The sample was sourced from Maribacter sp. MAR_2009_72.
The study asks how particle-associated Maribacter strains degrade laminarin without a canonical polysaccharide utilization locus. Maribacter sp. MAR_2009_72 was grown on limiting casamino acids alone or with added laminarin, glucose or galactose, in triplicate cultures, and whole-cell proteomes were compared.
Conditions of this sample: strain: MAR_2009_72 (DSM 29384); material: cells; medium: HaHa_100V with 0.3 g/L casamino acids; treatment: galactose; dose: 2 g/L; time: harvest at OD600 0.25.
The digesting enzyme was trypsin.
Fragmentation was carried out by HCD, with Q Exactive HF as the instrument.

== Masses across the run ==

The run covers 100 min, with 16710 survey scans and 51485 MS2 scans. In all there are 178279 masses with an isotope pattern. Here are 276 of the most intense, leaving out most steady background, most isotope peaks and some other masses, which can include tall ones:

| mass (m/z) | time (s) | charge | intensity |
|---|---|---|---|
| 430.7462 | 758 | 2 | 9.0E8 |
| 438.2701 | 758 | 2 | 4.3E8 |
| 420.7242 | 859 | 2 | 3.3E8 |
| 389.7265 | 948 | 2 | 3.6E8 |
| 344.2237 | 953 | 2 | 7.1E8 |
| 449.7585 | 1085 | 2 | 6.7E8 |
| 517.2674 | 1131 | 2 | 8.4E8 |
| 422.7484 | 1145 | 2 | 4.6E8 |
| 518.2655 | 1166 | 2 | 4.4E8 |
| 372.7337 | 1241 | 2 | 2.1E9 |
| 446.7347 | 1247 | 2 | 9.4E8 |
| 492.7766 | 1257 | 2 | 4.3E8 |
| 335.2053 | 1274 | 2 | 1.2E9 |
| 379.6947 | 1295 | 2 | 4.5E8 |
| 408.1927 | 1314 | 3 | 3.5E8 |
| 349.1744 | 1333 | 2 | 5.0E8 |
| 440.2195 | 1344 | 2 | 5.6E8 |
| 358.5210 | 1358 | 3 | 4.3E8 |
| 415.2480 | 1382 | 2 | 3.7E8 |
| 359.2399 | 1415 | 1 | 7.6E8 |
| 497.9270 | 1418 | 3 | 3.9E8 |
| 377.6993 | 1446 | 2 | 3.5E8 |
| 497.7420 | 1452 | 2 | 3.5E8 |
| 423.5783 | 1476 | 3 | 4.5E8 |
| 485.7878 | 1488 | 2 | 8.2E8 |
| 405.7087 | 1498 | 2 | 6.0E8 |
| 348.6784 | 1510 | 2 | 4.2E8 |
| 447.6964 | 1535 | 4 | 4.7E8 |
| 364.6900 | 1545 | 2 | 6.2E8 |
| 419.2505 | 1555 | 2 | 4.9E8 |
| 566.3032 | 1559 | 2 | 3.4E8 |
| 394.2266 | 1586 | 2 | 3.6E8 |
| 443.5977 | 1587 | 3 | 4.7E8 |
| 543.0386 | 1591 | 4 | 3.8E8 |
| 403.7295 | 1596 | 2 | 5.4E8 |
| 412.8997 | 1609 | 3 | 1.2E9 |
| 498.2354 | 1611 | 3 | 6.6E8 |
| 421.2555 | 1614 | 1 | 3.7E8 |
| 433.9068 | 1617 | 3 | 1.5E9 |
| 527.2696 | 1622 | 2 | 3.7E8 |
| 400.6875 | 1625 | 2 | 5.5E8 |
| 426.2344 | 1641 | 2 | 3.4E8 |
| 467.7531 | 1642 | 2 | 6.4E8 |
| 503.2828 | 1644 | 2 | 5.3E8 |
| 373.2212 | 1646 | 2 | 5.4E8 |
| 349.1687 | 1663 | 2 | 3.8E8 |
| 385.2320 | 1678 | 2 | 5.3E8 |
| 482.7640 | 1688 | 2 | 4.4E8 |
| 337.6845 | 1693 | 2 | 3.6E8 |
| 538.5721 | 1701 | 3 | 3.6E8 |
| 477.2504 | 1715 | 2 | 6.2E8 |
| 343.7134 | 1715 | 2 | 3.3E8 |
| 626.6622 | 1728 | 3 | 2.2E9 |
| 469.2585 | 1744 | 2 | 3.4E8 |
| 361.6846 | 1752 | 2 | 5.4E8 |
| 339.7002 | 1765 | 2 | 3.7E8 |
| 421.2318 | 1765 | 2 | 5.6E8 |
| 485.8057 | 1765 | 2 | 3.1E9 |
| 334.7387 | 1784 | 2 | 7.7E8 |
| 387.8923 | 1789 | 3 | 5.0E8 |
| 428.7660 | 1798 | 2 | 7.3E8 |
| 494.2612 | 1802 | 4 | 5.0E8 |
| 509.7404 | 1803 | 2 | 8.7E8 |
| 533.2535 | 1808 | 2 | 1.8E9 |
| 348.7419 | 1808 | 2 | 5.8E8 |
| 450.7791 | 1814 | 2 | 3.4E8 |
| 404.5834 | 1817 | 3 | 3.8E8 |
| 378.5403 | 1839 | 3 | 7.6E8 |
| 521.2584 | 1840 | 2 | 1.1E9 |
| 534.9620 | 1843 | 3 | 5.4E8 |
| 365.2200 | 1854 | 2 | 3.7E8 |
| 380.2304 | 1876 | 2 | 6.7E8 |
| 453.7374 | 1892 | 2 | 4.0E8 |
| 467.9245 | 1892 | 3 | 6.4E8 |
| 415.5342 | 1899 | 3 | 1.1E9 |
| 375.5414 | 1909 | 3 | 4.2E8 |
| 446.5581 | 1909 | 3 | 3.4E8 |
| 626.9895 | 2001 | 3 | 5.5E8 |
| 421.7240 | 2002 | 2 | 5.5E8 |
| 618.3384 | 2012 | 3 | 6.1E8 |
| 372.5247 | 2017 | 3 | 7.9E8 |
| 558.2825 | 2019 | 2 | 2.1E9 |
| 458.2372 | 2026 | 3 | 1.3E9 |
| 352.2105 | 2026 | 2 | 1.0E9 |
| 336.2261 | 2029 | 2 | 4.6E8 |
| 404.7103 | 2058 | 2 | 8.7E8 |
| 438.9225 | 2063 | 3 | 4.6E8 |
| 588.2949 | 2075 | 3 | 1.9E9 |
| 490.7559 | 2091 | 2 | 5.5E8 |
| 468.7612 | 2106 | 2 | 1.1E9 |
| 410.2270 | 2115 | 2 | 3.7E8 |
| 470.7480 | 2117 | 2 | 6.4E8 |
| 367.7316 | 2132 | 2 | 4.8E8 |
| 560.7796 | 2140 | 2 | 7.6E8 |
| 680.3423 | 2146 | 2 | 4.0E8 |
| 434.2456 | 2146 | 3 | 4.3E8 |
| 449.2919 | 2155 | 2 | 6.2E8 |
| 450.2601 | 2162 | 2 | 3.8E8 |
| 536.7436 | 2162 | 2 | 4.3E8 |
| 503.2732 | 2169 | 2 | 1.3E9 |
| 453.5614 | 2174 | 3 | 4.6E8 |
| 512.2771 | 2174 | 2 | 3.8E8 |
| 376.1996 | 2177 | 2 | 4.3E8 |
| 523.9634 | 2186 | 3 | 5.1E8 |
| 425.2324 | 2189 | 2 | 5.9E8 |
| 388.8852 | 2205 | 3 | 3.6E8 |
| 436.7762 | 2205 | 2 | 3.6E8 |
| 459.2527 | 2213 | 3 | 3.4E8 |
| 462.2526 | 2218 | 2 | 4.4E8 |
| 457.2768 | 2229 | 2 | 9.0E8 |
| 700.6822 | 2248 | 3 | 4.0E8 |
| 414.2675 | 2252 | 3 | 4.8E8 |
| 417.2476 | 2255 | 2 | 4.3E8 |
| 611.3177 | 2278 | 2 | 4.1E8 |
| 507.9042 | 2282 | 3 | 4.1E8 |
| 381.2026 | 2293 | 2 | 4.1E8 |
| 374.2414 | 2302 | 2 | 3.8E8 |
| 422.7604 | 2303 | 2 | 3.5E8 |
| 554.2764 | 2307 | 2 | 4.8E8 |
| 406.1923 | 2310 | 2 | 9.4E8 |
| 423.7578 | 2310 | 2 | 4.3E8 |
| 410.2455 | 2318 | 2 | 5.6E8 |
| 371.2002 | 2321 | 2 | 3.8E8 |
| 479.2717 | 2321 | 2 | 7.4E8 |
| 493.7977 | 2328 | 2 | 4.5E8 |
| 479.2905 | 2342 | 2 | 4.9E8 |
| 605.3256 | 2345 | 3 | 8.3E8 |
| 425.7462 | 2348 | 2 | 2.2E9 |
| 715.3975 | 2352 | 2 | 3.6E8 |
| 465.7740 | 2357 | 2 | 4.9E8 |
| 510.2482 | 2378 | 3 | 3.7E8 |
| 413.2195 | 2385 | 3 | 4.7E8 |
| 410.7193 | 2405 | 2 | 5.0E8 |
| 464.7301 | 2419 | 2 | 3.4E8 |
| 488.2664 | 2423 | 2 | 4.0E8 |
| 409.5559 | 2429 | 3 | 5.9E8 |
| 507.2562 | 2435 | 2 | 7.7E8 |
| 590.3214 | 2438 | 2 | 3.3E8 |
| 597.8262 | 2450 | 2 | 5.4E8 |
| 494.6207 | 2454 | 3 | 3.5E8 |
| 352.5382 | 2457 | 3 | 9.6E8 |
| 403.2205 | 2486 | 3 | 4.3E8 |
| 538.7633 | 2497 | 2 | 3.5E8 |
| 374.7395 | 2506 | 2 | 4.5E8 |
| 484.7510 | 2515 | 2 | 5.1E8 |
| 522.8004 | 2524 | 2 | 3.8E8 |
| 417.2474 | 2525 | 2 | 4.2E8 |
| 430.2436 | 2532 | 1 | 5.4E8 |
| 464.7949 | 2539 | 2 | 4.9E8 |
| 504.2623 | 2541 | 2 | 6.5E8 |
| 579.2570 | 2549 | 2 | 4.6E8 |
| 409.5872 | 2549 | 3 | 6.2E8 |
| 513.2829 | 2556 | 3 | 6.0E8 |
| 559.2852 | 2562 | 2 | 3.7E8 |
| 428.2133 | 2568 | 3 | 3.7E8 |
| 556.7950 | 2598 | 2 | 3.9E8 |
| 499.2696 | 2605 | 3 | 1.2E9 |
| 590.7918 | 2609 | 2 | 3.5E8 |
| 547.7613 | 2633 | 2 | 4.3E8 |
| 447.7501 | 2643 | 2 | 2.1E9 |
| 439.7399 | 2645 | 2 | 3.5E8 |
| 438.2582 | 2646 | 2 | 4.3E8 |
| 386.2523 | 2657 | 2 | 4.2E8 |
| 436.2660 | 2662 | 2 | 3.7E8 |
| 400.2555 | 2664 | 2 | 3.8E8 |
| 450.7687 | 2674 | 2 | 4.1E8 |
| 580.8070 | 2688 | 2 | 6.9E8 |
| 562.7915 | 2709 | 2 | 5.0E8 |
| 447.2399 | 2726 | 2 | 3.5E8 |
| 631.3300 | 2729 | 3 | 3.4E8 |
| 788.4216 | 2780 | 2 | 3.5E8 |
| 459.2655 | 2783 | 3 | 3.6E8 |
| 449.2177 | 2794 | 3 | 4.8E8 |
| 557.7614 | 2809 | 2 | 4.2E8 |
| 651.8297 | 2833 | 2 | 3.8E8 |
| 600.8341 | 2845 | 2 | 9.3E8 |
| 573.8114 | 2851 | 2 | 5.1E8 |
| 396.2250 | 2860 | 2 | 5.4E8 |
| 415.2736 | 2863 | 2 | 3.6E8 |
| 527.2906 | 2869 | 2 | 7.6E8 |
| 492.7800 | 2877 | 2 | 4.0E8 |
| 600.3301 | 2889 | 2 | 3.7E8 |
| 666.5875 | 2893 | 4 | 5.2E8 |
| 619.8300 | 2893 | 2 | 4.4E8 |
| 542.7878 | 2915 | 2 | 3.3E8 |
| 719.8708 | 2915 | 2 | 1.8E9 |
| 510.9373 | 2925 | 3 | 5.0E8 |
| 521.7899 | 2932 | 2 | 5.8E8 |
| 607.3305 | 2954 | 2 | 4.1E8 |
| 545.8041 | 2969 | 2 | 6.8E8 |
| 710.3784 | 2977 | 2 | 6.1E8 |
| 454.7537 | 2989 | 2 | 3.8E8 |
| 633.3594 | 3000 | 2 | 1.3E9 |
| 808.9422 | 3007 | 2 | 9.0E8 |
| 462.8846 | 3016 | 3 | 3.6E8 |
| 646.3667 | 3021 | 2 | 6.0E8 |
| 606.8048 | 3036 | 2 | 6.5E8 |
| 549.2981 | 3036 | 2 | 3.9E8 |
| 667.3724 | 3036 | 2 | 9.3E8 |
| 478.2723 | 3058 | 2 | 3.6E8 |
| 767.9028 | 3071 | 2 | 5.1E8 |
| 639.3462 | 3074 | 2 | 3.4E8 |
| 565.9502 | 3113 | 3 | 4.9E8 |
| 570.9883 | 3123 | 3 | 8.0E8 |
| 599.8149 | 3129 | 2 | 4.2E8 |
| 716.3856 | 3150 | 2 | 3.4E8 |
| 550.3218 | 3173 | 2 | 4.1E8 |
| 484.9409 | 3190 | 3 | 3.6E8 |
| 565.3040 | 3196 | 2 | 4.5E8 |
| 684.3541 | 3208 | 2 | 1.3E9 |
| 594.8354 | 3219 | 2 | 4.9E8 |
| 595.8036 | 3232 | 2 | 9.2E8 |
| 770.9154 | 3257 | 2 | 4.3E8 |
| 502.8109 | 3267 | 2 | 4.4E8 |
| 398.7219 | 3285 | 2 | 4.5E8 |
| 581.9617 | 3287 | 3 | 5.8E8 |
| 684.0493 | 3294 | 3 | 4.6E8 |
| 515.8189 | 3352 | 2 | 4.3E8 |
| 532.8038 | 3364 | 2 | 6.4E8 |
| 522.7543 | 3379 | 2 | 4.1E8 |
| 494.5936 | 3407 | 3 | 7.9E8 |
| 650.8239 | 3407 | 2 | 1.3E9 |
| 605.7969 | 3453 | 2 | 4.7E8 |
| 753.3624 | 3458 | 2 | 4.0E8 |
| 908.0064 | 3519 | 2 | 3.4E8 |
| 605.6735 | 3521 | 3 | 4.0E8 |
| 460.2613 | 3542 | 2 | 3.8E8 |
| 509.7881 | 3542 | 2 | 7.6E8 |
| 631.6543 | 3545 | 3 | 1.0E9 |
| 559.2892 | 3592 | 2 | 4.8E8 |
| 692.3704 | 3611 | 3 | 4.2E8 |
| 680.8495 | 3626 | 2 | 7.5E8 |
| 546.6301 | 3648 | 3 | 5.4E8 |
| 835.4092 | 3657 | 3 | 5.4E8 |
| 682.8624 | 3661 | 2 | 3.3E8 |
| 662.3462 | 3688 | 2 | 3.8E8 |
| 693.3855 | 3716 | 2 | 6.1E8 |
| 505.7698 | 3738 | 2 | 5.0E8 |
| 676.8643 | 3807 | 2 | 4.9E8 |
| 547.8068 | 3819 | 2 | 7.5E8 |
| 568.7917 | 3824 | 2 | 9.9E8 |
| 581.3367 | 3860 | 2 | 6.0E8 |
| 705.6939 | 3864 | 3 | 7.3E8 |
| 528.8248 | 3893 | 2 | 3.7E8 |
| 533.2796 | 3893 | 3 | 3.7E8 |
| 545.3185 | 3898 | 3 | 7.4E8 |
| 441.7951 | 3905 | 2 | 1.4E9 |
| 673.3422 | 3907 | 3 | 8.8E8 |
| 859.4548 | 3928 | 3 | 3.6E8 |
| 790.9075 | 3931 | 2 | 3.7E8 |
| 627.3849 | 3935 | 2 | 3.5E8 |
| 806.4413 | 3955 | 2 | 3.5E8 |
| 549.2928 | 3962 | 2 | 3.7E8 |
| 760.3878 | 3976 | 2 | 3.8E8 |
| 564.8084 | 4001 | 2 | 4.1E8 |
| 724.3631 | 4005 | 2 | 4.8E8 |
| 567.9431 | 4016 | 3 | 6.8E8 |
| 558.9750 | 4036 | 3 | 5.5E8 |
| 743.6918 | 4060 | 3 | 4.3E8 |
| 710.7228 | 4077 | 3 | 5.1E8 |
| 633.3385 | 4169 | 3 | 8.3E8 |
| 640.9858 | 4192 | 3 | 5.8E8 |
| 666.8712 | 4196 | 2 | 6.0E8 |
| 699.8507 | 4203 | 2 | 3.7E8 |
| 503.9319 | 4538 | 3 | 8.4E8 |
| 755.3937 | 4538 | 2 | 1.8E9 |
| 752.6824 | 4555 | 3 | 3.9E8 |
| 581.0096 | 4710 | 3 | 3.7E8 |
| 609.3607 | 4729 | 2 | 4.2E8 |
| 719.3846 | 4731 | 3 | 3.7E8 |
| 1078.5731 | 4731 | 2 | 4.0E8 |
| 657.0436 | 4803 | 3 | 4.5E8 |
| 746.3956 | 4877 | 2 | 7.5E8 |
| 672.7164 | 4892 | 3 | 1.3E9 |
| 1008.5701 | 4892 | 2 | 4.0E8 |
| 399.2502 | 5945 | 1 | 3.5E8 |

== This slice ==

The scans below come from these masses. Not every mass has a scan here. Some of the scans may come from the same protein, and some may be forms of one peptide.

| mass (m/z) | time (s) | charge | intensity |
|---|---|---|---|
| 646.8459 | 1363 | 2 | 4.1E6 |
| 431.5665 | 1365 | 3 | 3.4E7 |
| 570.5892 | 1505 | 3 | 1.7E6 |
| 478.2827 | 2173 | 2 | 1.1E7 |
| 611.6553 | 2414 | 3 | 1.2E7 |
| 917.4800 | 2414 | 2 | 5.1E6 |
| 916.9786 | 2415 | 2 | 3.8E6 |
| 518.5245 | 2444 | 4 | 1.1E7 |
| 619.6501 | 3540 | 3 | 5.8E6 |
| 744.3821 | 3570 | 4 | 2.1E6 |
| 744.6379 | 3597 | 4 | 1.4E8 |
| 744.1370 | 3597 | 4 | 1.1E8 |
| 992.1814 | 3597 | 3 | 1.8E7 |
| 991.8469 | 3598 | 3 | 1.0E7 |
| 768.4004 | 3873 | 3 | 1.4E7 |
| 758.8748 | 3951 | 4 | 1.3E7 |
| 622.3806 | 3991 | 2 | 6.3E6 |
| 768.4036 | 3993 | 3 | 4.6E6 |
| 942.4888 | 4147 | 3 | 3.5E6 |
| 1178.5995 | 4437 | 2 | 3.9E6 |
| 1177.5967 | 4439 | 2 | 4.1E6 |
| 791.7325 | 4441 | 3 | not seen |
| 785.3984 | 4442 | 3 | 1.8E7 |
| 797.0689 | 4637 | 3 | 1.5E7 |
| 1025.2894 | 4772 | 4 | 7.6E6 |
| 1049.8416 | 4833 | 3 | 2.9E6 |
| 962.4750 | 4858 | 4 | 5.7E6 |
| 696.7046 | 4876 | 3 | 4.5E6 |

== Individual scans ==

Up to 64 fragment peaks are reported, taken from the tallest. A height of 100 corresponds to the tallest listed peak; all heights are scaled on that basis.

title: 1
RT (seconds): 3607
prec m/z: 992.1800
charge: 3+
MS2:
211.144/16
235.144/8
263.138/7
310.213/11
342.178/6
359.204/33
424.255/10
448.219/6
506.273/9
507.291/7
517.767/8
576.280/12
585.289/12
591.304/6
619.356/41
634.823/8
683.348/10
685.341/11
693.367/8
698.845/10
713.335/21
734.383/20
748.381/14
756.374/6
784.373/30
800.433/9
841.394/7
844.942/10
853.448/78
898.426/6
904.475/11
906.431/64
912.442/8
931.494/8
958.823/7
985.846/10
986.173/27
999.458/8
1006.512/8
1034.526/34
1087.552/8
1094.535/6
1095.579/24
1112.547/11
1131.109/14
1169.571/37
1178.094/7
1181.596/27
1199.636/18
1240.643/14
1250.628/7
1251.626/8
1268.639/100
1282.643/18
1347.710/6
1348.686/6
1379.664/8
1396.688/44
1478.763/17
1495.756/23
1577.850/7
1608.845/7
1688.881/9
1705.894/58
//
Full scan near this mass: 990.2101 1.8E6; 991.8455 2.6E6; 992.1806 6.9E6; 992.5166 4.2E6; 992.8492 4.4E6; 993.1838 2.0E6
Leading candidate: VYGQQHAGGTLGVPIVNTFKGDDLFPSR isolated at M+1 (0.99)
Explained peaks: PI internal at 211.144, a2 at 235.144, b2 at 263.138, VPI internal at 310.213, y3-NH3 at 342.178, y3 at 359.204, PIVN internal at 424.255, b4 at 448.219, y4 at 506.273, y9++ at 517.767, b5 at 576.280, b12++ at 585.289, y10++ at 591.304, y5 at 619.356, b13++ at 634.823, b14++ at 683.348, a6 at 685.341, y12++ at 698.845, b6 at 713.335, y6 at 734.383, y13++ at 748.381, a7 at 756.374, b7 at 784.373, b8 at 841.394, y15-NH3++ at 844.942, y15++ at 853.448, y26+++ at 904.475, y8 at 906.431, y17++ at 931.494, y27+++ at 958.823, precursor-H2O+++ at 985.846, precursor-NH3+++ at 986.173, b10 at 999.458, y9 at 1034.526, b11-H2O at 1094.535, y21++ at 1095.579, b11 at 1112.547, y22++ at 1131.109, b12 at 1169.571, b23++ at 1178.094, y10 at 1181.596, y23++ at 1199.636, a13 at 1240.643, b13-H2O at 1250.628, b13-H2O isotope at 1251.626, b13 at 1268.639, y11 at 1282.643, y12-NH3 at 1379.664, y12 at 1396.688, b15 at 1478.763, y13 at 1495.756, b16 at 1577.850, y14 at 1608.845, y15 at 1705.894

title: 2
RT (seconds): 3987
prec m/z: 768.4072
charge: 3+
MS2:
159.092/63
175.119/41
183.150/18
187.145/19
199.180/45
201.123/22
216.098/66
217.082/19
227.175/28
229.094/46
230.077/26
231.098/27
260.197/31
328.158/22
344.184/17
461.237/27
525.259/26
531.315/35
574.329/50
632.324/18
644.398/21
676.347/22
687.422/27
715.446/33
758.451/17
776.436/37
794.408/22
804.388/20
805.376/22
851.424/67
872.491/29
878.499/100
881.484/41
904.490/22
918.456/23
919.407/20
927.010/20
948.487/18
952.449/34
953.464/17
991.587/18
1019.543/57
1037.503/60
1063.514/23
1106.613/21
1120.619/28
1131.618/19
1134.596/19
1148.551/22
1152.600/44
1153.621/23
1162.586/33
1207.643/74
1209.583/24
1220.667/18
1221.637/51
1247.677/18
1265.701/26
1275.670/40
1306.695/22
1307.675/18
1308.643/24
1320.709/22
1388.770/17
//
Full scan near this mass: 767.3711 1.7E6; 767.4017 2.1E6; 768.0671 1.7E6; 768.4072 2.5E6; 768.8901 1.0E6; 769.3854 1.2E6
Leading candidate: NAIRPTLDVN[Deamidated]GIWGGYIGEGAK isolated at M+1 (0.70); or NAIRPTLDVNGIWGGYIGEGAK isolated at M+2 (0.20)
Explained peaks under the best match: W immonium at 159.092, y2-NH3 at 201.123, y5 at 461.237, y6 at 574.329, y8 at 794.408, y9 at 851.424, b8 at 881.484, y10 at 1037.503, b11-H2O at 1134.596, b11 at 1152.600, b12-H2O at 1247.677, b12 at 1265.701

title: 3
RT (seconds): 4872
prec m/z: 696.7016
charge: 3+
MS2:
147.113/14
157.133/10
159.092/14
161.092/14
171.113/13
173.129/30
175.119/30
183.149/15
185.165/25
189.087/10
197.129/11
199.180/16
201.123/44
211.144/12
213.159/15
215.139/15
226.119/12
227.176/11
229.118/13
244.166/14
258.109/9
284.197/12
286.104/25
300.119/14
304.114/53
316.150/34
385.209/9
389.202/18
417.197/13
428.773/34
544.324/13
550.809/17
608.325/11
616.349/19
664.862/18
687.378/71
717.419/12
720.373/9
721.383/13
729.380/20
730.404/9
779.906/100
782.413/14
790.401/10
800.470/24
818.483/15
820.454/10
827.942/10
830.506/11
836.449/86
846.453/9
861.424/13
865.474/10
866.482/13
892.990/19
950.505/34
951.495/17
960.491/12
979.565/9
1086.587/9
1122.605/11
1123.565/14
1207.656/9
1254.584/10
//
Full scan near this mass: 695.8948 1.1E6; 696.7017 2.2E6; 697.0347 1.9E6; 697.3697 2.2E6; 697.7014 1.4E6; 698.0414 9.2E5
Leading candidate: TSDILTELDEDVREAILR (0.99)
Explained peaks: a2 at 161.092, y1 at 175.119, b2 at 189.087, LT-H2O internal at 197.129, IL-CO internal at 199.180, DI-CO internal at 201.123, LT internal at 215.139, IL internal at 227.176, DI internal at 229.118, b3-H2O at 286.104, b3 at 304.114, SDI internal at 316.150, a4 at 389.202, b4 at 417.197, y7++ at 428.773, y9++ at 550.809, y10++ at 608.325, y11++ at 664.862, y12-H2O++ at 720.373, y12++ at 729.380, y13++ at 779.906, y14-NH3++ at 827.942, y14++ at 836.449, y15++ at 892.990, y16++ at 950.505

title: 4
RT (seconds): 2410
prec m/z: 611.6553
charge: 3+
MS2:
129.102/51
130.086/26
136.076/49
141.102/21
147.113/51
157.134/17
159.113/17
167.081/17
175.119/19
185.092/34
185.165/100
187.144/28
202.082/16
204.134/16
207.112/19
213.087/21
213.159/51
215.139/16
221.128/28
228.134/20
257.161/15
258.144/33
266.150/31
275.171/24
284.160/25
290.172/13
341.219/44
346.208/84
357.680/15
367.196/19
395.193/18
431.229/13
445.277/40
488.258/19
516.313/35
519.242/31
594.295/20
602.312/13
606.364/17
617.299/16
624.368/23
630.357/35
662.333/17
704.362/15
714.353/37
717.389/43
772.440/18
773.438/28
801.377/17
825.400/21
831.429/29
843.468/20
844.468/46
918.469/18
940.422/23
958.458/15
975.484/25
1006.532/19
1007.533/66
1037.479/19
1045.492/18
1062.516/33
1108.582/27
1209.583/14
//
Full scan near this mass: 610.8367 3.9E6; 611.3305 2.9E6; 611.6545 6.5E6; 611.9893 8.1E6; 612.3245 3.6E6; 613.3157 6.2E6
Leading candidate: LVQPSVFSGSNSNAVAQK (0.99)
Explained peaks: y1-H2O at 129.102, y1-NH3 at 130.086, y1 at 147.113, PS-H2O internal at 167.081, PS internal at 185.092, a2 at 185.165, SN internal at 202.082, b2 at 213.159, VQ internal at 228.134, y2-H2O at 257.161, y2-NH3 at 258.144, PSV-H2O internal at 266.150, y2 at 275.171, PSV internal at 284.160, b3 at 341.219, y3 at 346.208, PSVF internal at 431.229, y4 at 445.277, y5 at 516.313, b6-H2O at 606.364, b6 at 624.368, y6 at 630.357, y7 at 717.389, y8 at 831.429, y9 at 918.469, y10-NH3 at 958.458, y10 at 975.484, y11-NH3 at 1045.492, y11 at 1062.516, y12 at 1209.583

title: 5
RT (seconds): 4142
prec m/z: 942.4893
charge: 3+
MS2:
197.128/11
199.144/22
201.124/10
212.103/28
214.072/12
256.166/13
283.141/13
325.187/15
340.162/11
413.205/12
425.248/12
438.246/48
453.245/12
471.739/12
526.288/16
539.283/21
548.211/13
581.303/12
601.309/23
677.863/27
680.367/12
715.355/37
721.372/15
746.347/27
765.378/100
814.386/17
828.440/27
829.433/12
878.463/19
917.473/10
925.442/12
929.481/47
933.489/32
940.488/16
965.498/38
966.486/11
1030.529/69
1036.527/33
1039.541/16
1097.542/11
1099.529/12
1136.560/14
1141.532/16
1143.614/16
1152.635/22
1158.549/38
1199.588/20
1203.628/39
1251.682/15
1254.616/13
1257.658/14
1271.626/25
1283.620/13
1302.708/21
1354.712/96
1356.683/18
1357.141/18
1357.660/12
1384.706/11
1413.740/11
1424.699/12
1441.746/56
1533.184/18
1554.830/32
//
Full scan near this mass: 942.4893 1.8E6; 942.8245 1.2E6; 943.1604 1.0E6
Leading candidate: VVGFNNDPVSEIISPNLTTINYPGHK (0.99)
Explained peaks: PV internal at 197.128, b2 at 199.144, IS internal at 201.124, PN internal at 212.103, b3 at 256.166, PNL internal at 325.187, PVSE internal at 413.205, y4 at 438.246, PVSEI internal at 526.288, y5 at 601.309, y12++ at 677.863, y6 at 715.355, y13++ at 721.372, b7 at 746.347, y7 at 828.440, b9-NH3 at 925.442, y8 at 929.481, y17-H2O++ at 933.489, y9 at 1030.529, y10 at 1143.614, b11 at 1158.549, y11 at 1257.658, b12 at 1271.626, y12 at 1354.712, b13 at 1384.706, y13 at 1441.746, y14 at 1554.830
Another precursor seems to contribute: KNEISVNTSYFTNEYASLPEYQTK (3+), giving y4 at 539.283, y6 at 765.378, y7 at 878.463, y8 at 965.498, y9 at 1036.527, b10 at 1136.560, y10 at 1199.588, b11 at 1283.620

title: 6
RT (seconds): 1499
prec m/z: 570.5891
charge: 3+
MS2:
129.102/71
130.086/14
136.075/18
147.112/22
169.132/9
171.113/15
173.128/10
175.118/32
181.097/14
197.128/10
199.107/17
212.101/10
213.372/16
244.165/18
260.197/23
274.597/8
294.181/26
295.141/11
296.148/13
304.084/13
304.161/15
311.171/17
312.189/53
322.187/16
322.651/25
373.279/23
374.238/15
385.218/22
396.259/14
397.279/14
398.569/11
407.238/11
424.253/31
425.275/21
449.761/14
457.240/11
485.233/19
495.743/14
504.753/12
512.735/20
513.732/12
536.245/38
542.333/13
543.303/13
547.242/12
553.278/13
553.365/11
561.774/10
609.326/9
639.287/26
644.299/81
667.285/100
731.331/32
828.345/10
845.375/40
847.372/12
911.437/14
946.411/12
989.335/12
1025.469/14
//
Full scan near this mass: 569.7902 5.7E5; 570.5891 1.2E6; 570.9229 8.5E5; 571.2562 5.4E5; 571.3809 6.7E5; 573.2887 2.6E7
Leading candidate: no reliable match

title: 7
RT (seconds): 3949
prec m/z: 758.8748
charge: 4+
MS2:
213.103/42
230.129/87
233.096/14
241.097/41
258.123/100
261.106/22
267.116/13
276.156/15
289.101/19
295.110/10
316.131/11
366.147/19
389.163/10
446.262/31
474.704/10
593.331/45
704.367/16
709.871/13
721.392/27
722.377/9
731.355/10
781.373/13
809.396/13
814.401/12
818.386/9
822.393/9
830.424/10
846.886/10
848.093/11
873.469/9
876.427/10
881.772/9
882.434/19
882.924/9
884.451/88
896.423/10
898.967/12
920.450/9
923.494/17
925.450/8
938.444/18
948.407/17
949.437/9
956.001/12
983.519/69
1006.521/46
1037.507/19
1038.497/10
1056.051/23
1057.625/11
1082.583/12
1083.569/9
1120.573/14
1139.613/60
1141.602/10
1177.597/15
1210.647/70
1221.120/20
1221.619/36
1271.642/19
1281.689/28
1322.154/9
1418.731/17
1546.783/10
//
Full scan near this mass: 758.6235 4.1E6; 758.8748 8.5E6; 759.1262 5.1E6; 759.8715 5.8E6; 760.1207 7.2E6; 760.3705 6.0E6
Leading candidate: WAMTTSNEVTNHIQHAAGVVYQFGIEK isolated at M+1 (0.99)
Explained peaks: a2 at 230.129, MT internal at 233.096, b2 at 258.123, y2 at 276.156, b3 at 389.163, y4 at 446.262, y5 at 593.331, y19+++ at 704.367, y13++ at 709.871, y6 at 721.392, y22+++ at 814.401, y23+++ at 848.093, y24+++ at 881.772, y7 at 884.451, y16++ at 898.967, y25+++ at 925.450, b17-NH3++ at 938.444, y17++ at 956.001, y8 at 983.519, y18++ at 1006.521, y19++ at 1056.051, y9 at 1082.583, y20++ at 1120.573, y10 at 1139.613, y21++ at 1177.597, y11 at 1210.647, y22++ at 1221.120, y22++ isotope at 1221.619, y23++ at 1271.642, y12 at 1281.689, y24++ at 1322.154, y13 at 1418.731, y14 at 1546.783

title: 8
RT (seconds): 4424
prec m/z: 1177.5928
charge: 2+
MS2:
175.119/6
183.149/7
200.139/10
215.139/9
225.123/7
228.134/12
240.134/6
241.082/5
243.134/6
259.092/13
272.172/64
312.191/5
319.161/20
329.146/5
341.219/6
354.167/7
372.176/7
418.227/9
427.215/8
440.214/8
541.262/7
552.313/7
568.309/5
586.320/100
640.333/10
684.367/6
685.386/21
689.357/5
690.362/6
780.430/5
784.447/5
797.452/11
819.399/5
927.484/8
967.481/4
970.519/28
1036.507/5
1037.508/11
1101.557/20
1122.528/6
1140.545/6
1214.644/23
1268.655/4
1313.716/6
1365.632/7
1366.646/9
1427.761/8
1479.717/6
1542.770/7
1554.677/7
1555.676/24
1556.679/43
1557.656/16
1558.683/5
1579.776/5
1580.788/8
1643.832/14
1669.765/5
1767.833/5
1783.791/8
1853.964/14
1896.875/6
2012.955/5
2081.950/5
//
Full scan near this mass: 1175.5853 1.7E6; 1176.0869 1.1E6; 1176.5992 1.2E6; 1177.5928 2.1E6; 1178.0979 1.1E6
Leading candidate: EIEEPITDNVLMGEVVPAVGDK (0.99)
Explained peaks: a2 at 215.139, b2-H2O at 225.123, AVG internal at 228.134, EE-H2O internal at 241.082, b2 at 243.134, EE internal at 259.092, PIT internal at 312.191, y3 at 319.161, DNV internal at 329.146, b3-H2O at 354.167, b3 at 372.176, y4 at 418.227, PAVGD internal at 440.214, PITDN internal at 541.262, y6-H2O at 568.309, y6 at 586.320, PITDNV internal at 640.333, y7 at 685.386, y8 at 784.447, y18++ at 927.484, y10 at 970.519, y11 at 1101.557, b10-H2O at 1122.528, b10 at 1140.545, y12 at 1214.644, y13 at 1313.716, b12-H2O at 1366.646, y14 at 1427.761, y15 at 1542.770, y16 at 1643.832, y18 at 1853.964

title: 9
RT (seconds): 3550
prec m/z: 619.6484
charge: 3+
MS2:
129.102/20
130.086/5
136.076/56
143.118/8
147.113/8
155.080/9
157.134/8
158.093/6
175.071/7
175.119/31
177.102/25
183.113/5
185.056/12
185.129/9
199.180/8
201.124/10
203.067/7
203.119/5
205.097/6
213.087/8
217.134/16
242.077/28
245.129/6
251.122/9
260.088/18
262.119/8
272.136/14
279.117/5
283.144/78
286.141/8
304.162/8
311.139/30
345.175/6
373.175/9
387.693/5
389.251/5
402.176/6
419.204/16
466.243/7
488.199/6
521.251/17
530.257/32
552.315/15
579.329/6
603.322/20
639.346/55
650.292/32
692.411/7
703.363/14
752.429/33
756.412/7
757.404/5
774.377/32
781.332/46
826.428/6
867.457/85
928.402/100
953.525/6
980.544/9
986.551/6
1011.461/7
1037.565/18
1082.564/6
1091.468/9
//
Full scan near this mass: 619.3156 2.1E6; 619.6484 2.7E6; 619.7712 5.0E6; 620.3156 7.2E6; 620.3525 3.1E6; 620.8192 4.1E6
Leading candidate: AGSHILLFGGEPFPEER isolated at M+1 (0.90)
Explained peaks: y1-NH3 at 158.093, y1 at 175.119, y2 at 304.162, y6++ at 387.693, b5 at 466.243, y4 at 530.257, b6 at 579.329, b7 at 692.411, b14-H2O++ at 703.363, y6 at 774.377, b10 at 953.525, b11 at 1082.564

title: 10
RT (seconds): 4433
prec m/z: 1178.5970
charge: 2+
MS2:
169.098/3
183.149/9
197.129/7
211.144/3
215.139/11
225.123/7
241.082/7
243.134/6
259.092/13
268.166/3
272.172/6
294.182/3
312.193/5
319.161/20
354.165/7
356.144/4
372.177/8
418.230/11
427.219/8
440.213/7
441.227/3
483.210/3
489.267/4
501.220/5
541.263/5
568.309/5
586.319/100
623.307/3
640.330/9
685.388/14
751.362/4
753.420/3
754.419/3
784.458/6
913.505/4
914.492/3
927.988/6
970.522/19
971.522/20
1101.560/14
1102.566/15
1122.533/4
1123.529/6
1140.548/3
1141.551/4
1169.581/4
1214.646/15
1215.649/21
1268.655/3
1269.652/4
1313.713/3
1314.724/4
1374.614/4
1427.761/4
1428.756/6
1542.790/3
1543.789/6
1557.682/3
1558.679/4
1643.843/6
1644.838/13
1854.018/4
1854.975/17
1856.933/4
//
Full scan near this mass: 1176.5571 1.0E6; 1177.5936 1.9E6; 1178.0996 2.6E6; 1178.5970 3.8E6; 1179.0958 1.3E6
Leading candidate: EIEEPITDNVLMGEVVPAVGDK isolated at M+2 (0.99)
Explained peaks: PA internal at 169.098, PI-CO internal at 183.149, VP internal at 197.129, PI internal at 211.144, a2 at 215.139, b2-H2O at 225.123, EE-H2O internal at 241.082, b2 at 243.134, EE internal at 259.092, VPA internal at 268.166, PIT-H2O internal at 294.182, PIT internal at 312.193, y3 at 319.161, b3-H2O at 354.165, EEP internal at 356.144, b3 at 372.177, y4 at 418.230, PITD internal at 427.219, PAVGD internal at 440.213, b4-H2O at 483.210, y5 at 489.267, b4 at 501.220, PITDN internal at 541.263, y6-H2O at 568.309, y6 at 586.319, PITDNV internal at 640.330, y7 at 685.388, y8 at 784.458, y9 at 913.505, y10 at 970.522, y10 isotope at 971.522, y11 at 1101.560, y11 isotope at 1102.566, b10-H2O at 1122.533, b10-H2O isotope at 1123.529, b10 at 1140.548, b10 isotope at 1141.551, y12 at 1214.646, y12 isotope at 1215.649, y13 at 1313.713, y13 isotope at 1314.724, y14 at 1427.761, y14 isotope at 1428.756, y15 at 1542.790, y15 isotope at 1543.789, y16 at 1643.843, y16 isotope at 1644.838

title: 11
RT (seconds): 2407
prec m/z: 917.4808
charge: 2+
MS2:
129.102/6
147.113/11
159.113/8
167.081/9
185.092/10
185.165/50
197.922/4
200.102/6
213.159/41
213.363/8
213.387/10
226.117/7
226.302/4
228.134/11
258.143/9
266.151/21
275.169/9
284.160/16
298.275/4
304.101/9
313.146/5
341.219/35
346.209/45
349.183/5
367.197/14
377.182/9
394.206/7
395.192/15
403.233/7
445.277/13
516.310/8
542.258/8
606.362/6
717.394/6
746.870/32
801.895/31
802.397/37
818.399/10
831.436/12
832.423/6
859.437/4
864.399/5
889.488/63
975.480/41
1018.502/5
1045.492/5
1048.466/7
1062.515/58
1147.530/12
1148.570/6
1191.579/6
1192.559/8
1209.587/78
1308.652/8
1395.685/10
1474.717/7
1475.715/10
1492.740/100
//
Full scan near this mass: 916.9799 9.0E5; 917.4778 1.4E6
Leading candidate: LVQPSVFSGSNSNAVAQK isolated at M+1 (0.99)
Explained peaks: y1-H2O at 129.102, y1 at 147.113, PS-H2O internal at 167.081, PS internal at 185.092, a2 at 185.165, AQ internal at 200.102, b2 at 213.159, QP internal at 226.117, VQ internal at 228.134, y2-NH3 at 258.143, PSV-H2O internal at 266.151, y2 at 275.169, PSV internal at 284.160, b3 at 341.219, y3 at 346.209, y4 at 445.277, y5 at 516.310, b6-H2O at 606.362, y7 at 717.394, y15++ at 746.870, y16-H2O++ at 801.895, y16-NH3++ at 802.397, y8 at 831.436, y10 at 975.480, y11-NH3 at 1045.492, y11 at 1062.515, y12-H2O at 1191.579, y12-NH3 at 1192.559, y12 at 1209.587, y13 at 1308.652, y14 at 1395.685, y15-H2O at 1474.717, y15-NH3 at 1475.715, y15 at 1492.740

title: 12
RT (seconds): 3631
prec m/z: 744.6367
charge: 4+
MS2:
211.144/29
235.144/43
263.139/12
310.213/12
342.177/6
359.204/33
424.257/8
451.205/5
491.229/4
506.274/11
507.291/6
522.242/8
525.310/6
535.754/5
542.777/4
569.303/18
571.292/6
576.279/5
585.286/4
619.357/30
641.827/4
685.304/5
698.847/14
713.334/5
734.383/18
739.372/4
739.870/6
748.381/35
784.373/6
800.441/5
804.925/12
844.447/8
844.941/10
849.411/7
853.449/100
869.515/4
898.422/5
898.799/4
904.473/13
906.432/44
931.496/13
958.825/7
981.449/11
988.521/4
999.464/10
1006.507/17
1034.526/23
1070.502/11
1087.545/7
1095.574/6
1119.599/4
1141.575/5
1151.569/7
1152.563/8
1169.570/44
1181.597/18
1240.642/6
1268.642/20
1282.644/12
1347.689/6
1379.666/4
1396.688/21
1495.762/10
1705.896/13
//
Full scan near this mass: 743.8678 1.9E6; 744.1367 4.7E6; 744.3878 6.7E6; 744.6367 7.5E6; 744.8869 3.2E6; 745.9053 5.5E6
Leading candidate: VYGQQHAGGTLGVPIVNTFKGDDLFPSR isolated at M+2 (0.99)
Explained peaks: PI internal at 211.144, a2 at 235.144, b2 at 263.139, VPI internal at 310.213, y3-NH3 at 342.177, y3 at 359.204, PIVN internal at 424.257, GQQH internal at 451.205, b10-H2O++ at 491.229, y4 at 506.274, y15+++ at 569.303, b5 at 576.279, b12++ at 585.286, y5 at 619.357, y11++ at 641.827, y12++ at 698.847, b6 at 713.334, y6 at 734.383, y13-H2O++ at 739.372, y13-H2O++ isotope at 739.870, y13++ at 748.381, b7 at 784.373, y14++ at 804.925, y15-H2O++ at 844.447, y15-NH3++ at 844.941, y7 at 849.411, y15++ at 853.449, b9 at 898.422, y26+++ at 904.473, y8 at 906.432, y17++ at 931.496, y27+++ at 958.825, b10-H2O at 981.449, b10 at 999.464, y9 at 1034.526, y21++ at 1095.574, a12 at 1141.575, b12-H2O at 1151.569, b12-H2O isotope at 1152.563, b12 at 1169.570, y10 at 1181.597, a13 at 1240.642, b13 at 1268.642, y11 at 1282.644, b14-H2O at 1347.689, y12-NH3 at 1379.666, y12 at 1396.688, y13 at 1495.762, y15 at 1705.896

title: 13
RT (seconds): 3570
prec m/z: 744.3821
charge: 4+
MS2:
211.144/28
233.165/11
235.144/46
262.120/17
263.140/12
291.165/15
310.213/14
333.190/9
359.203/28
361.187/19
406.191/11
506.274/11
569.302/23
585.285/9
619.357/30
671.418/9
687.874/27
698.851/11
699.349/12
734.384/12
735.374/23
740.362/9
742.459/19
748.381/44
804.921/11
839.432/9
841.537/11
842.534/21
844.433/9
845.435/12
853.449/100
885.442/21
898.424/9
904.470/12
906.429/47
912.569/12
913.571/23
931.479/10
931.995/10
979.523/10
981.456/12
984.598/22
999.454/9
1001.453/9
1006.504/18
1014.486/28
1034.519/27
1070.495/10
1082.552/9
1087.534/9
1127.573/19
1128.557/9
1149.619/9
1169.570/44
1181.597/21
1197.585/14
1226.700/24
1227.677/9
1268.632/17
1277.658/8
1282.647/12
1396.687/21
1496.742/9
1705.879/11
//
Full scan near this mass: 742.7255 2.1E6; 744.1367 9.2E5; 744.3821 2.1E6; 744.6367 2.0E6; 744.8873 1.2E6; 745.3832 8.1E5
Leading candidate: VYGQQHAGGTLGVPIVNTFKGDDLFPSR isolated at M+1 (0.85)
Explained peaks: PI internal at 211.144, a2 at 235.144, b2 at 263.140, VPI internal at 310.213, FKG internal at 333.190, y3 at 359.203, y4 at 506.274, y15+++ at 569.302, b12++ at 585.285, y5 at 619.357, y12++ at 698.851, y12++ isotope at 699.349, y6 at 734.384, y13++ at 748.381, y14++ at 804.921, y15-H2O++ at 844.433, y15++ at 853.449, b9 at 898.424, y26+++ at 904.470, y8 at 906.429, y18-NH3++ at 979.523, b10-H2O at 981.456, b10 at 999.454, y9 at 1034.519, b12 at 1169.570, y10 at 1181.597, b13 at 1268.632, y11 at 1282.647, y12 at 1396.687, y15 at 1705.879

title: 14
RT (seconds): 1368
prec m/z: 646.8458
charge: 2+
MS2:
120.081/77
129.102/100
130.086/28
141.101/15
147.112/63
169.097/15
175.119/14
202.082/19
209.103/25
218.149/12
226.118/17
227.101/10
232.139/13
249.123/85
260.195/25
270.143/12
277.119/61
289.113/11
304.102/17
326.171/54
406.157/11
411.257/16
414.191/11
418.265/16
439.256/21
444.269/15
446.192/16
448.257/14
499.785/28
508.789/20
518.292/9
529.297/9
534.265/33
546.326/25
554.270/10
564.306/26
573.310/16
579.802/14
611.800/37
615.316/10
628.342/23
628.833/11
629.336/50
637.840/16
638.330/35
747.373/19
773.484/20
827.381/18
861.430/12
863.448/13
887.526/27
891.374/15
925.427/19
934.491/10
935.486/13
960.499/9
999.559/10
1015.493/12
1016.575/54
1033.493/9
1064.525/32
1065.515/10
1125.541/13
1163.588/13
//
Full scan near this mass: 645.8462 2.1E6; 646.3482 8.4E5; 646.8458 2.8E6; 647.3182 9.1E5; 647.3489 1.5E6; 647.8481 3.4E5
Leading candidate: FEENKVQGTIK (0.99)
Explained peaks: F immonium at 120.081, y1-H2O at 129.102, y1-NH3 at 130.086, y1 at 147.112, a2 at 249.123, y2 at 260.195, b2 at 277.119, b3 at 406.157, y4 at 418.265, y8++ at 444.269, y9-H2O++ at 499.785, y9++ at 508.789, y5-NH3 at 529.297, y5 at 546.326, y10-H2O++ at 564.306, y10++ at 573.310, precursor-H2O++ at 637.840, precursor-NH3++ at 638.330, b6 at 747.373, y7 at 773.484, y8 at 887.526, y9-NH3 at 999.559, b9-H2O at 1015.493, y9 at 1016.575, b9 at 1033.493

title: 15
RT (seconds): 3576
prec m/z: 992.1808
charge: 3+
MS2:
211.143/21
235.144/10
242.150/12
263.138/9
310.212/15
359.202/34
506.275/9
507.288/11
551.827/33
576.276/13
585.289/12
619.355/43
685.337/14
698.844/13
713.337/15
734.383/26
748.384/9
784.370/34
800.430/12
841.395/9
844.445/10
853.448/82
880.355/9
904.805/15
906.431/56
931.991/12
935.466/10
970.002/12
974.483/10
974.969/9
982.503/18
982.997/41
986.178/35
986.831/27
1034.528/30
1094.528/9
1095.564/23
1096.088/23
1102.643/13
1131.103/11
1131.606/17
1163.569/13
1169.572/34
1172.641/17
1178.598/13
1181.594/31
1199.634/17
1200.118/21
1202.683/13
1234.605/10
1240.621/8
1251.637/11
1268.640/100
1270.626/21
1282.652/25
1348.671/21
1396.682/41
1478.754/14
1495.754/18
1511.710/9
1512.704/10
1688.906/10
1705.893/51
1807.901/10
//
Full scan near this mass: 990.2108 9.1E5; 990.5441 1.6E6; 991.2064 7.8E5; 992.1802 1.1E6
Leading candidate: VYGQQHAGGTLGVPIVNTFKGDDLFPSR isolated at M+1 (0.99)
Explained peaks: PI internal at 211.143, a2 at 235.144, b2 at 263.138, VPI internal at 310.212, y3 at 359.202, y4 at 506.275, b5 at 576.276, b12++ at 585.289, y5 at 619.355, a6 at 685.337, y12++ at 698.844, b6 at 713.337, y6 at 734.383, y13++ at 748.384, b7 at 784.370, b8 at 841.395, y15-H2O++ at 844.445, y15++ at 853.448, y8 at 906.431, precursor-NH3+++ at 986.178, y9 at 1034.528, b11-H2O at 1094.528, y22++ at 1131.103, y22++ isotope at 1131.606, y10-H2O at 1163.569, b12 at 1169.572, y10 at 1181.594, y23++ at 1199.634, b13 at 1268.640, y11 at 1282.652, b14-NH3 at 1348.671, y12 at 1396.682, y13 at 1495.754, y15 at 1705.893

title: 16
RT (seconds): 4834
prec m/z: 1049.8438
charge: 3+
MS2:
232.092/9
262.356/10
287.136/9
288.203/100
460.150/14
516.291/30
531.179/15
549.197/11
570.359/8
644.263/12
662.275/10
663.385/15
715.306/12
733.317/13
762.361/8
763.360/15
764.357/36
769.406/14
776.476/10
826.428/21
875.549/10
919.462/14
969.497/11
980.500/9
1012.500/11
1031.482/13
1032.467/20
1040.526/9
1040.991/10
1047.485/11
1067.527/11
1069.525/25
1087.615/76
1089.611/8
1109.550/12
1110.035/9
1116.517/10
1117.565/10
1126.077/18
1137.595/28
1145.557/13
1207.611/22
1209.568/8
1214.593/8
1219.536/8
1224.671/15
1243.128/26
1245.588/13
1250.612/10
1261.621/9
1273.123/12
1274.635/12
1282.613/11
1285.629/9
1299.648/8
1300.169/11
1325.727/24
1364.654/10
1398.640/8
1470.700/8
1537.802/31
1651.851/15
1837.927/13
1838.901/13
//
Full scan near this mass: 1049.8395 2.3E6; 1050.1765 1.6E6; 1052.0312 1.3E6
Leading candidate: SSGMDALAYLNSVADNPDTHPDVIFLDIR isolated at M+1 (0.99)
Explained peaks: b3 at 232.092, y2 at 288.203, b5-H2O at 460.150, b6-H2O at 531.179, b6 at 549.197, b7-H2O at 644.263, b7 at 662.275, y5 at 663.385, b8-H2O at 715.306, b8 at 733.317, y13++ at 769.406, y6 at 776.476, y14++ at 826.428, y7 at 875.549, y16++ at 919.462, y18++ at 1012.500, y19++ at 1069.525, y9 at 1087.615, y20-NH3++ at 1117.565, y20++ at 1126.077, y21++ at 1207.611, y10 at 1224.671, y22++ at 1243.128, y23++ at 1299.648, y11 at 1325.727, y13 at 1537.802, y14 at 1651.851, y16 at 1837.927

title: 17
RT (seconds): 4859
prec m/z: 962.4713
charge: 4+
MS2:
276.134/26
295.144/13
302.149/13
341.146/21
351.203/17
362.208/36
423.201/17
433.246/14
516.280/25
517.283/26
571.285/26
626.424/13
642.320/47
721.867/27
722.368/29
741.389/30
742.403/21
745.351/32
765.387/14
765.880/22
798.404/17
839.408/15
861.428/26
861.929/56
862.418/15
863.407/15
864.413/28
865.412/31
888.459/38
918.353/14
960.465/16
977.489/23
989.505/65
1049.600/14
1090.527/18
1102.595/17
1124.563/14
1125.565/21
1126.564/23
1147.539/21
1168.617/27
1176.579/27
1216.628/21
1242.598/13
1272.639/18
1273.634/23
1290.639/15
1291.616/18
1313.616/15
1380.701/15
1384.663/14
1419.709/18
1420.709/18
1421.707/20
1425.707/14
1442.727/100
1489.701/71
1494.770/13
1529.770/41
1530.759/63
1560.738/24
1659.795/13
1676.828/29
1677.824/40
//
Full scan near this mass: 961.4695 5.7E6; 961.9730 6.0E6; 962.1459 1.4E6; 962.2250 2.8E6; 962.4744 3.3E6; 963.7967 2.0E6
Leading candidate: QNSYYDFVEANPFVSPTLLVAPTDSQYNAYVGFK isolated at M+2 (0.85)
Explained peaks: a3 at 302.149, y3 at 351.203, y4-NH3 at 433.246, y13++ at 745.351, y7 at 798.404, b7 at 918.353, y21-H2O++ at 1126.564, y10 at 1176.579, y11 at 1291.616, y13 at 1489.701, y14 at 1560.738, y15 at 1659.795, y30++ at 1676.828

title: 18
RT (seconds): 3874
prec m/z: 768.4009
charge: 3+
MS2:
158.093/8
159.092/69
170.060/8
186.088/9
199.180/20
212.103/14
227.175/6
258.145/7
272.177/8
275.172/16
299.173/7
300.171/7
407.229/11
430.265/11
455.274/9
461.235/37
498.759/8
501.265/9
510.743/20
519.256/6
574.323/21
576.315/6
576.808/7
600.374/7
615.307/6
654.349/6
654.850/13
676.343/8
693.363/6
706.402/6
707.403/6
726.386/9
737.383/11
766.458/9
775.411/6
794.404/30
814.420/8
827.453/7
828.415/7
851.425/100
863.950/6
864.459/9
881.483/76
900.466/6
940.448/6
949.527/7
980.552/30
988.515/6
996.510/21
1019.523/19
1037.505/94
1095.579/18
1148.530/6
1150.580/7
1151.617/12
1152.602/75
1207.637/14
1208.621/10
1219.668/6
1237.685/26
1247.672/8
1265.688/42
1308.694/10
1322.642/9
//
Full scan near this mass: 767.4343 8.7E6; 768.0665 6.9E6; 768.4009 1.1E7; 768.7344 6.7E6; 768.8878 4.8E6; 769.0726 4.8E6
Leading candidate: NAIRPTLDVN[Deamidated]GIWGGYIGEGAK isolated at M+1 (0.90)
Explained peaks: a2 at 158.093, W immonium at 159.092, b2 at 186.088, y3-NH3 at 258.145, IW-CO internal at 272.177, y3 at 275.172, b3 at 299.173, IW internal at 300.171, b4 at 455.274, y5 at 461.235, y10-NH3++ at 510.743, y10++ at 519.256, y6 at 574.323, b11++ at 576.808, b13++ at 726.386, y7 at 737.383, b7 at 766.458, y8 at 794.404, y9 at 851.425, b8-NH3 at 864.459, b8 at 881.483, b9 at 980.552, y10 at 1037.505, b10 at 1095.579, y11 at 1150.580, b11 at 1152.602, a12 at 1237.685, b12-H2O at 1247.672, b12 at 1265.688, y13 at 1322.642

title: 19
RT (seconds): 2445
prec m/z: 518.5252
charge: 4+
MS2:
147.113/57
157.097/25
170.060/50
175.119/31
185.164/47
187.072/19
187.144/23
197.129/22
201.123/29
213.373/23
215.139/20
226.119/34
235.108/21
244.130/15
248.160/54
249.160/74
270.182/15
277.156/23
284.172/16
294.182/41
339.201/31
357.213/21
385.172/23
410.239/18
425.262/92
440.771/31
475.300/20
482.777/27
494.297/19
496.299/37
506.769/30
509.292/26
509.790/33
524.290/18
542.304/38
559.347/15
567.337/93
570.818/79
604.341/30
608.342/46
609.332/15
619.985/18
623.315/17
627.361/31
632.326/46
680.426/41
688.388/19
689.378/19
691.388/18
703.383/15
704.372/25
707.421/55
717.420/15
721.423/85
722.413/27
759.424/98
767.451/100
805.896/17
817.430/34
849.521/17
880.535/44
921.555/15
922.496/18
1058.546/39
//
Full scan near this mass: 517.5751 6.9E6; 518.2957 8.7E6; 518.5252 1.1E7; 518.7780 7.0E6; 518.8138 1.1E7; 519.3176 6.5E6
Leading candidate: IGSQILTHYPEDIETARK (0.90)
Explained peaks: y1 at 147.113, y4 at 475.300, y5 at 604.341, y6 at 717.420, y9 at 1058.546

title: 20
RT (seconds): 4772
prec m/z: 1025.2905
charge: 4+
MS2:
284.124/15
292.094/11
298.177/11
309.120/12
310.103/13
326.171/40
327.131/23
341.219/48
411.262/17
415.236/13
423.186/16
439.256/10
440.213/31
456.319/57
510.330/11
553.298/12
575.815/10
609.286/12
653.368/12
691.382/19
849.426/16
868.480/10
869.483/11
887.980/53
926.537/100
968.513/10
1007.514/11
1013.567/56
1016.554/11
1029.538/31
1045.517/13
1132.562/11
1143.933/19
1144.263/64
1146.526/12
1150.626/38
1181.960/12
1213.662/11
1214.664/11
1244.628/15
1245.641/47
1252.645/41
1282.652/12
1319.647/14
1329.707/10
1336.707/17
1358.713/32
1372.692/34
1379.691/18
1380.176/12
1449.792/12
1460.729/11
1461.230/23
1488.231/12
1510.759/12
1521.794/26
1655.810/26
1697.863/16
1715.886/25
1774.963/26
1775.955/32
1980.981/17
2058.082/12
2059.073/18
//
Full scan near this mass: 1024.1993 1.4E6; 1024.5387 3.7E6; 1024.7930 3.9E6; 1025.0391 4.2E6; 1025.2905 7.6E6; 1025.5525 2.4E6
Leading candidate: IINPDLPTVLVYGHYDVQPADPIDLWHSPPFEPVIK isolated at M+3 (0.65); or IINPDLPTVLVYGHYDVQ[Deamidated]PADPIDLWHSPPFEPVIK isolated at M+2 (0.25)
Explained peaks under the best match: PAD internal at 284.124, PTV internal at 298.177, PDL internal at 326.171, NPD internal at 327.131, b3 at 341.219, LPTV internal at 411.262, PIDL internal at 439.256, INPD internal at 440.213, y4 at 456.319, PTVLV internal at 510.330, b5 at 553.298, y10++ at 575.815, PADPID internal at 609.286, y15++ at 887.980, y8 at 926.537, y9 at 1013.567, y18++ at 1029.538, y30+++ at 1143.933, y30+++ isotope at 1144.263, y10 at 1150.626, y11 at 1336.707, y12 at 1449.792, y25++ at 1460.729, y25++ isotope at 1461.230, y15 at 1774.963, y15 isotope at 1775.955, y18 at 2058.082, y18 isotope at 2059.073

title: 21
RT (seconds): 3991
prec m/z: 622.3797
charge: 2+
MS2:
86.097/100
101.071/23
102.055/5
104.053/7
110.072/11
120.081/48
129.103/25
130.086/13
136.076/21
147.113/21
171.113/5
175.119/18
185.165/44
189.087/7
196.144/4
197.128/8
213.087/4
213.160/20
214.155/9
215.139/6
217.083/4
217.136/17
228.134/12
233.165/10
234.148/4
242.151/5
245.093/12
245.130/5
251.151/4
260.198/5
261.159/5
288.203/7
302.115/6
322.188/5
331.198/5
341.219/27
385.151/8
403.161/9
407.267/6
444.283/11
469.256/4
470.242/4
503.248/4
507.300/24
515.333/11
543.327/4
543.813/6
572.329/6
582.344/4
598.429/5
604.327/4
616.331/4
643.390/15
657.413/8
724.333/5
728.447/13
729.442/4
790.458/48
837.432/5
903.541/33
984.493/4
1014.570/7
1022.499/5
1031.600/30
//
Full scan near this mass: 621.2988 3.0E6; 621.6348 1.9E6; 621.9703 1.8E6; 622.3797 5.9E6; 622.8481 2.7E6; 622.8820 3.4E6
Leading candidate: IVQIFQNLLR (0.99)
Explained peaks: L/I immonium at 86.097, Q immonium at 101.071, F immonium at 120.081, y1 at 175.119, a2 at 185.165, b2 at 213.160, QI-CO internal at 214.155, VQ internal at 228.134, IF-CO internal at 233.165, QI internal at 242.151, IF internal at 261.159, y2 at 288.203, b3 at 341.219, y4 at 515.333, y5 at 643.390, y6 at 790.458, y7 at 903.541, y8-NH3 at 1014.570, y8 at 1031.600

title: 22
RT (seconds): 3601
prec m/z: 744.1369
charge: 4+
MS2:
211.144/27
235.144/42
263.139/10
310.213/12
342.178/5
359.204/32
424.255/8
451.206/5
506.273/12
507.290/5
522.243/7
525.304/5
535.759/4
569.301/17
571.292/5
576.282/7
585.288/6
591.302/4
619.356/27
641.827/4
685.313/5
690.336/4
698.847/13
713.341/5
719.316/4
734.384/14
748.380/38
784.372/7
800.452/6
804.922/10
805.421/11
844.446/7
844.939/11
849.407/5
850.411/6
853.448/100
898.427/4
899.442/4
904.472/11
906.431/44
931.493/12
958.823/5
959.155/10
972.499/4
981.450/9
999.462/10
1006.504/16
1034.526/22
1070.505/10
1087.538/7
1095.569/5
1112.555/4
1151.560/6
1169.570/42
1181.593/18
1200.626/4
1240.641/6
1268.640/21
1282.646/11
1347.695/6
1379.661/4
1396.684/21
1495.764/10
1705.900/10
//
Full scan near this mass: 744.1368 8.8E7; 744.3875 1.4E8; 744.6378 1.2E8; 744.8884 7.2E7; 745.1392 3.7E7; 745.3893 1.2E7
Leading candidate: VYGQQHAGGTLGVPIVNTFKGDDLFPSR (0.99)
Explained peaks: PI internal at 211.144, a2 at 235.144, b2 at 263.139, VPI internal at 310.213, y3-NH3 at 342.178, y3 at 359.204, PIVN internal at 424.255, GQQH internal at 451.206, y4 at 506.273, PIVNT internal at 525.304, y15+++ at 569.301, b5 at 576.282, b12++ at 585.288, y10++ at 591.302, y5 at 619.356, y11++ at 641.827, y12-NH3++ at 690.336, y12++ at 698.847, b6 at 713.341, y6 at 734.384, y13++ at 748.380, b7 at 784.372, y14++ at 804.922, y14++ isotope at 805.421, y15-H2O++ at 844.446, y15-NH3++ at 844.939, y7 at 849.407, y7 isotope at 850.411, y15++ at 853.448, y26+++ at 904.472, y8 at 906.431, y17++ at 931.493, y27+++ at 958.823, y27+++ isotope at 959.155, b10-H2O at 981.450, b10 at 999.462, y9 at 1034.526, b11 at 1112.555, b12-H2O at 1151.560, b12 at 1169.570, y10 at 1181.593, a13 at 1240.641, b13 at 1268.640, y11 at 1282.646, y12-NH3 at 1379.661, y12 at 1396.684, y13 at 1495.764, y15 at 1705.900

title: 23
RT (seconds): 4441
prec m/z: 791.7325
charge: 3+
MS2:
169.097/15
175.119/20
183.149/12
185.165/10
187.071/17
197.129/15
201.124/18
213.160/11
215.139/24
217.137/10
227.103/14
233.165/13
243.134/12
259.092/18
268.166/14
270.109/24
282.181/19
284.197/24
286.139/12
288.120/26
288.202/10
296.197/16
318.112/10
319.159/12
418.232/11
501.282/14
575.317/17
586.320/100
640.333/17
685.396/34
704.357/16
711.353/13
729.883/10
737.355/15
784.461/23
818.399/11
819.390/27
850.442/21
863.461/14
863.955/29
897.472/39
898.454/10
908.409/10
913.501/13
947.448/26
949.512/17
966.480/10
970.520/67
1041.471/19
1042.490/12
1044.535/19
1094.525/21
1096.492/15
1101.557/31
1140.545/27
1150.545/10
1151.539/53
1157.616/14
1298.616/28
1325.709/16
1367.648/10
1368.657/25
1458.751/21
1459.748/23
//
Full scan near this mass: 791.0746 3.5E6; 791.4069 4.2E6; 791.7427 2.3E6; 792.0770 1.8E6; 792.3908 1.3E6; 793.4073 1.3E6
Leading candidate: EIEEPITDNVLM[Oxidation]GEVVPAVGDK isolated at M+3 (0.98)
Explained peaks: a2 at 215.139, b2 at 243.134, VPA internal at 268.166, GEV internal at 286.139, VVP internal at 296.197, y3 at 319.159, y4 at 418.232, y6 at 586.320, PITDNV internal at 640.333, y7 at 685.396, b6 at 711.353, y8 at 784.461, y9 at 913.501, y10 at 970.520, b9 at 1041.471, b10 at 1140.545

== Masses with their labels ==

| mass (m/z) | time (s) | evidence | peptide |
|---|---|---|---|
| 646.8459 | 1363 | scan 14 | FEENKVQGTIK |
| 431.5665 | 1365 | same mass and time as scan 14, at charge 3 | FEENKVQGTIK |
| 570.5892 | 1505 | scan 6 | unknown |
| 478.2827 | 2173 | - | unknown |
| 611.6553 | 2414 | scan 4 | LVQPSVFSGSNSNAVAQK |
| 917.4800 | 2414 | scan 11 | LVQPSVFSGSNSNAVAQK isolated at M+1 |
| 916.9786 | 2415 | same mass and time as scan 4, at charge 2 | LVQPSVFSGSNSNAVAQK |
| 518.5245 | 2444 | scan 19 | IGSQILTHYPEDIETARK |
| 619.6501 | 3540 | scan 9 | AGSHILLFGGEPFPEER isolated at M+1 |
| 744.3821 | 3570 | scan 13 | VYGQQHAGGTLGVPIVNTFKGDDLFPSR isolated at M+1 |
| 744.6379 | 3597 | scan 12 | VYGQQHAGGTLGVPIVNTFKGDDLFPSR isolated at M+2 |
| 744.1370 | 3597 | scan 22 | VYGQQHAGGTLGVPIVNTFKGDDLFPSR |
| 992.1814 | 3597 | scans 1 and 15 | VYGQQHAGGTLGVPIVNTFKGDDLFPSR isolated at M+1 |
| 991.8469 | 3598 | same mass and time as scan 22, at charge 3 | VYGQQHAGGTLGVPIVNTFKGDDLFPSR |
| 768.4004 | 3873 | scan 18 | NAIRPTLDVN[Deamidated]GIWGGYIGEGAK isolated at M+1 |
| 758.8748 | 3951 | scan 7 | WAMTTSNEVTNHIQHAAGVVYQFGIEK isolated at M+1 |
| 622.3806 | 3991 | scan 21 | IVQIFQNLLR |
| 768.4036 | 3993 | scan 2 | NAIRPTLDVN[Deamidated]GIWGGYIGEGAK isolated at M+1 (uncertain) |
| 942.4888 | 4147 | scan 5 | VVGFNNDPVSEIISPNLTTINYPGHK |
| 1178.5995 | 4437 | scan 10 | EIEEPITDNVLMGEVVPAVGDK isolated at M+2 |
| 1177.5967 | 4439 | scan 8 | EIEEPITDNVLMGEVVPAVGDK |
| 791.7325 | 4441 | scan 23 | EIEEPITDNVLM[Oxidation]GEVVPAVGDK isolated at M+3 |
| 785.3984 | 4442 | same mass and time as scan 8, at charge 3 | EIEEPITDNVLMGEVVPAVGDK |
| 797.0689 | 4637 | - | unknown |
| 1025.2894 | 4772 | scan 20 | IINPDLPTVLVYGHYDVQPADPIDLWHSPPFEPVIK isolated at M+3 (uncertain) |
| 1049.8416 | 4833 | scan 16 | SSGMDALAYLNSVADNPDTHPDVIFLDIR isolated at M+1 |
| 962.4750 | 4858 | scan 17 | QNSYYDFVEANPFVSPTLLVAPTDSQYNAYVGFK isolated at M+2 |
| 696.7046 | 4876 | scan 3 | TSDILTELDEDVREAILR |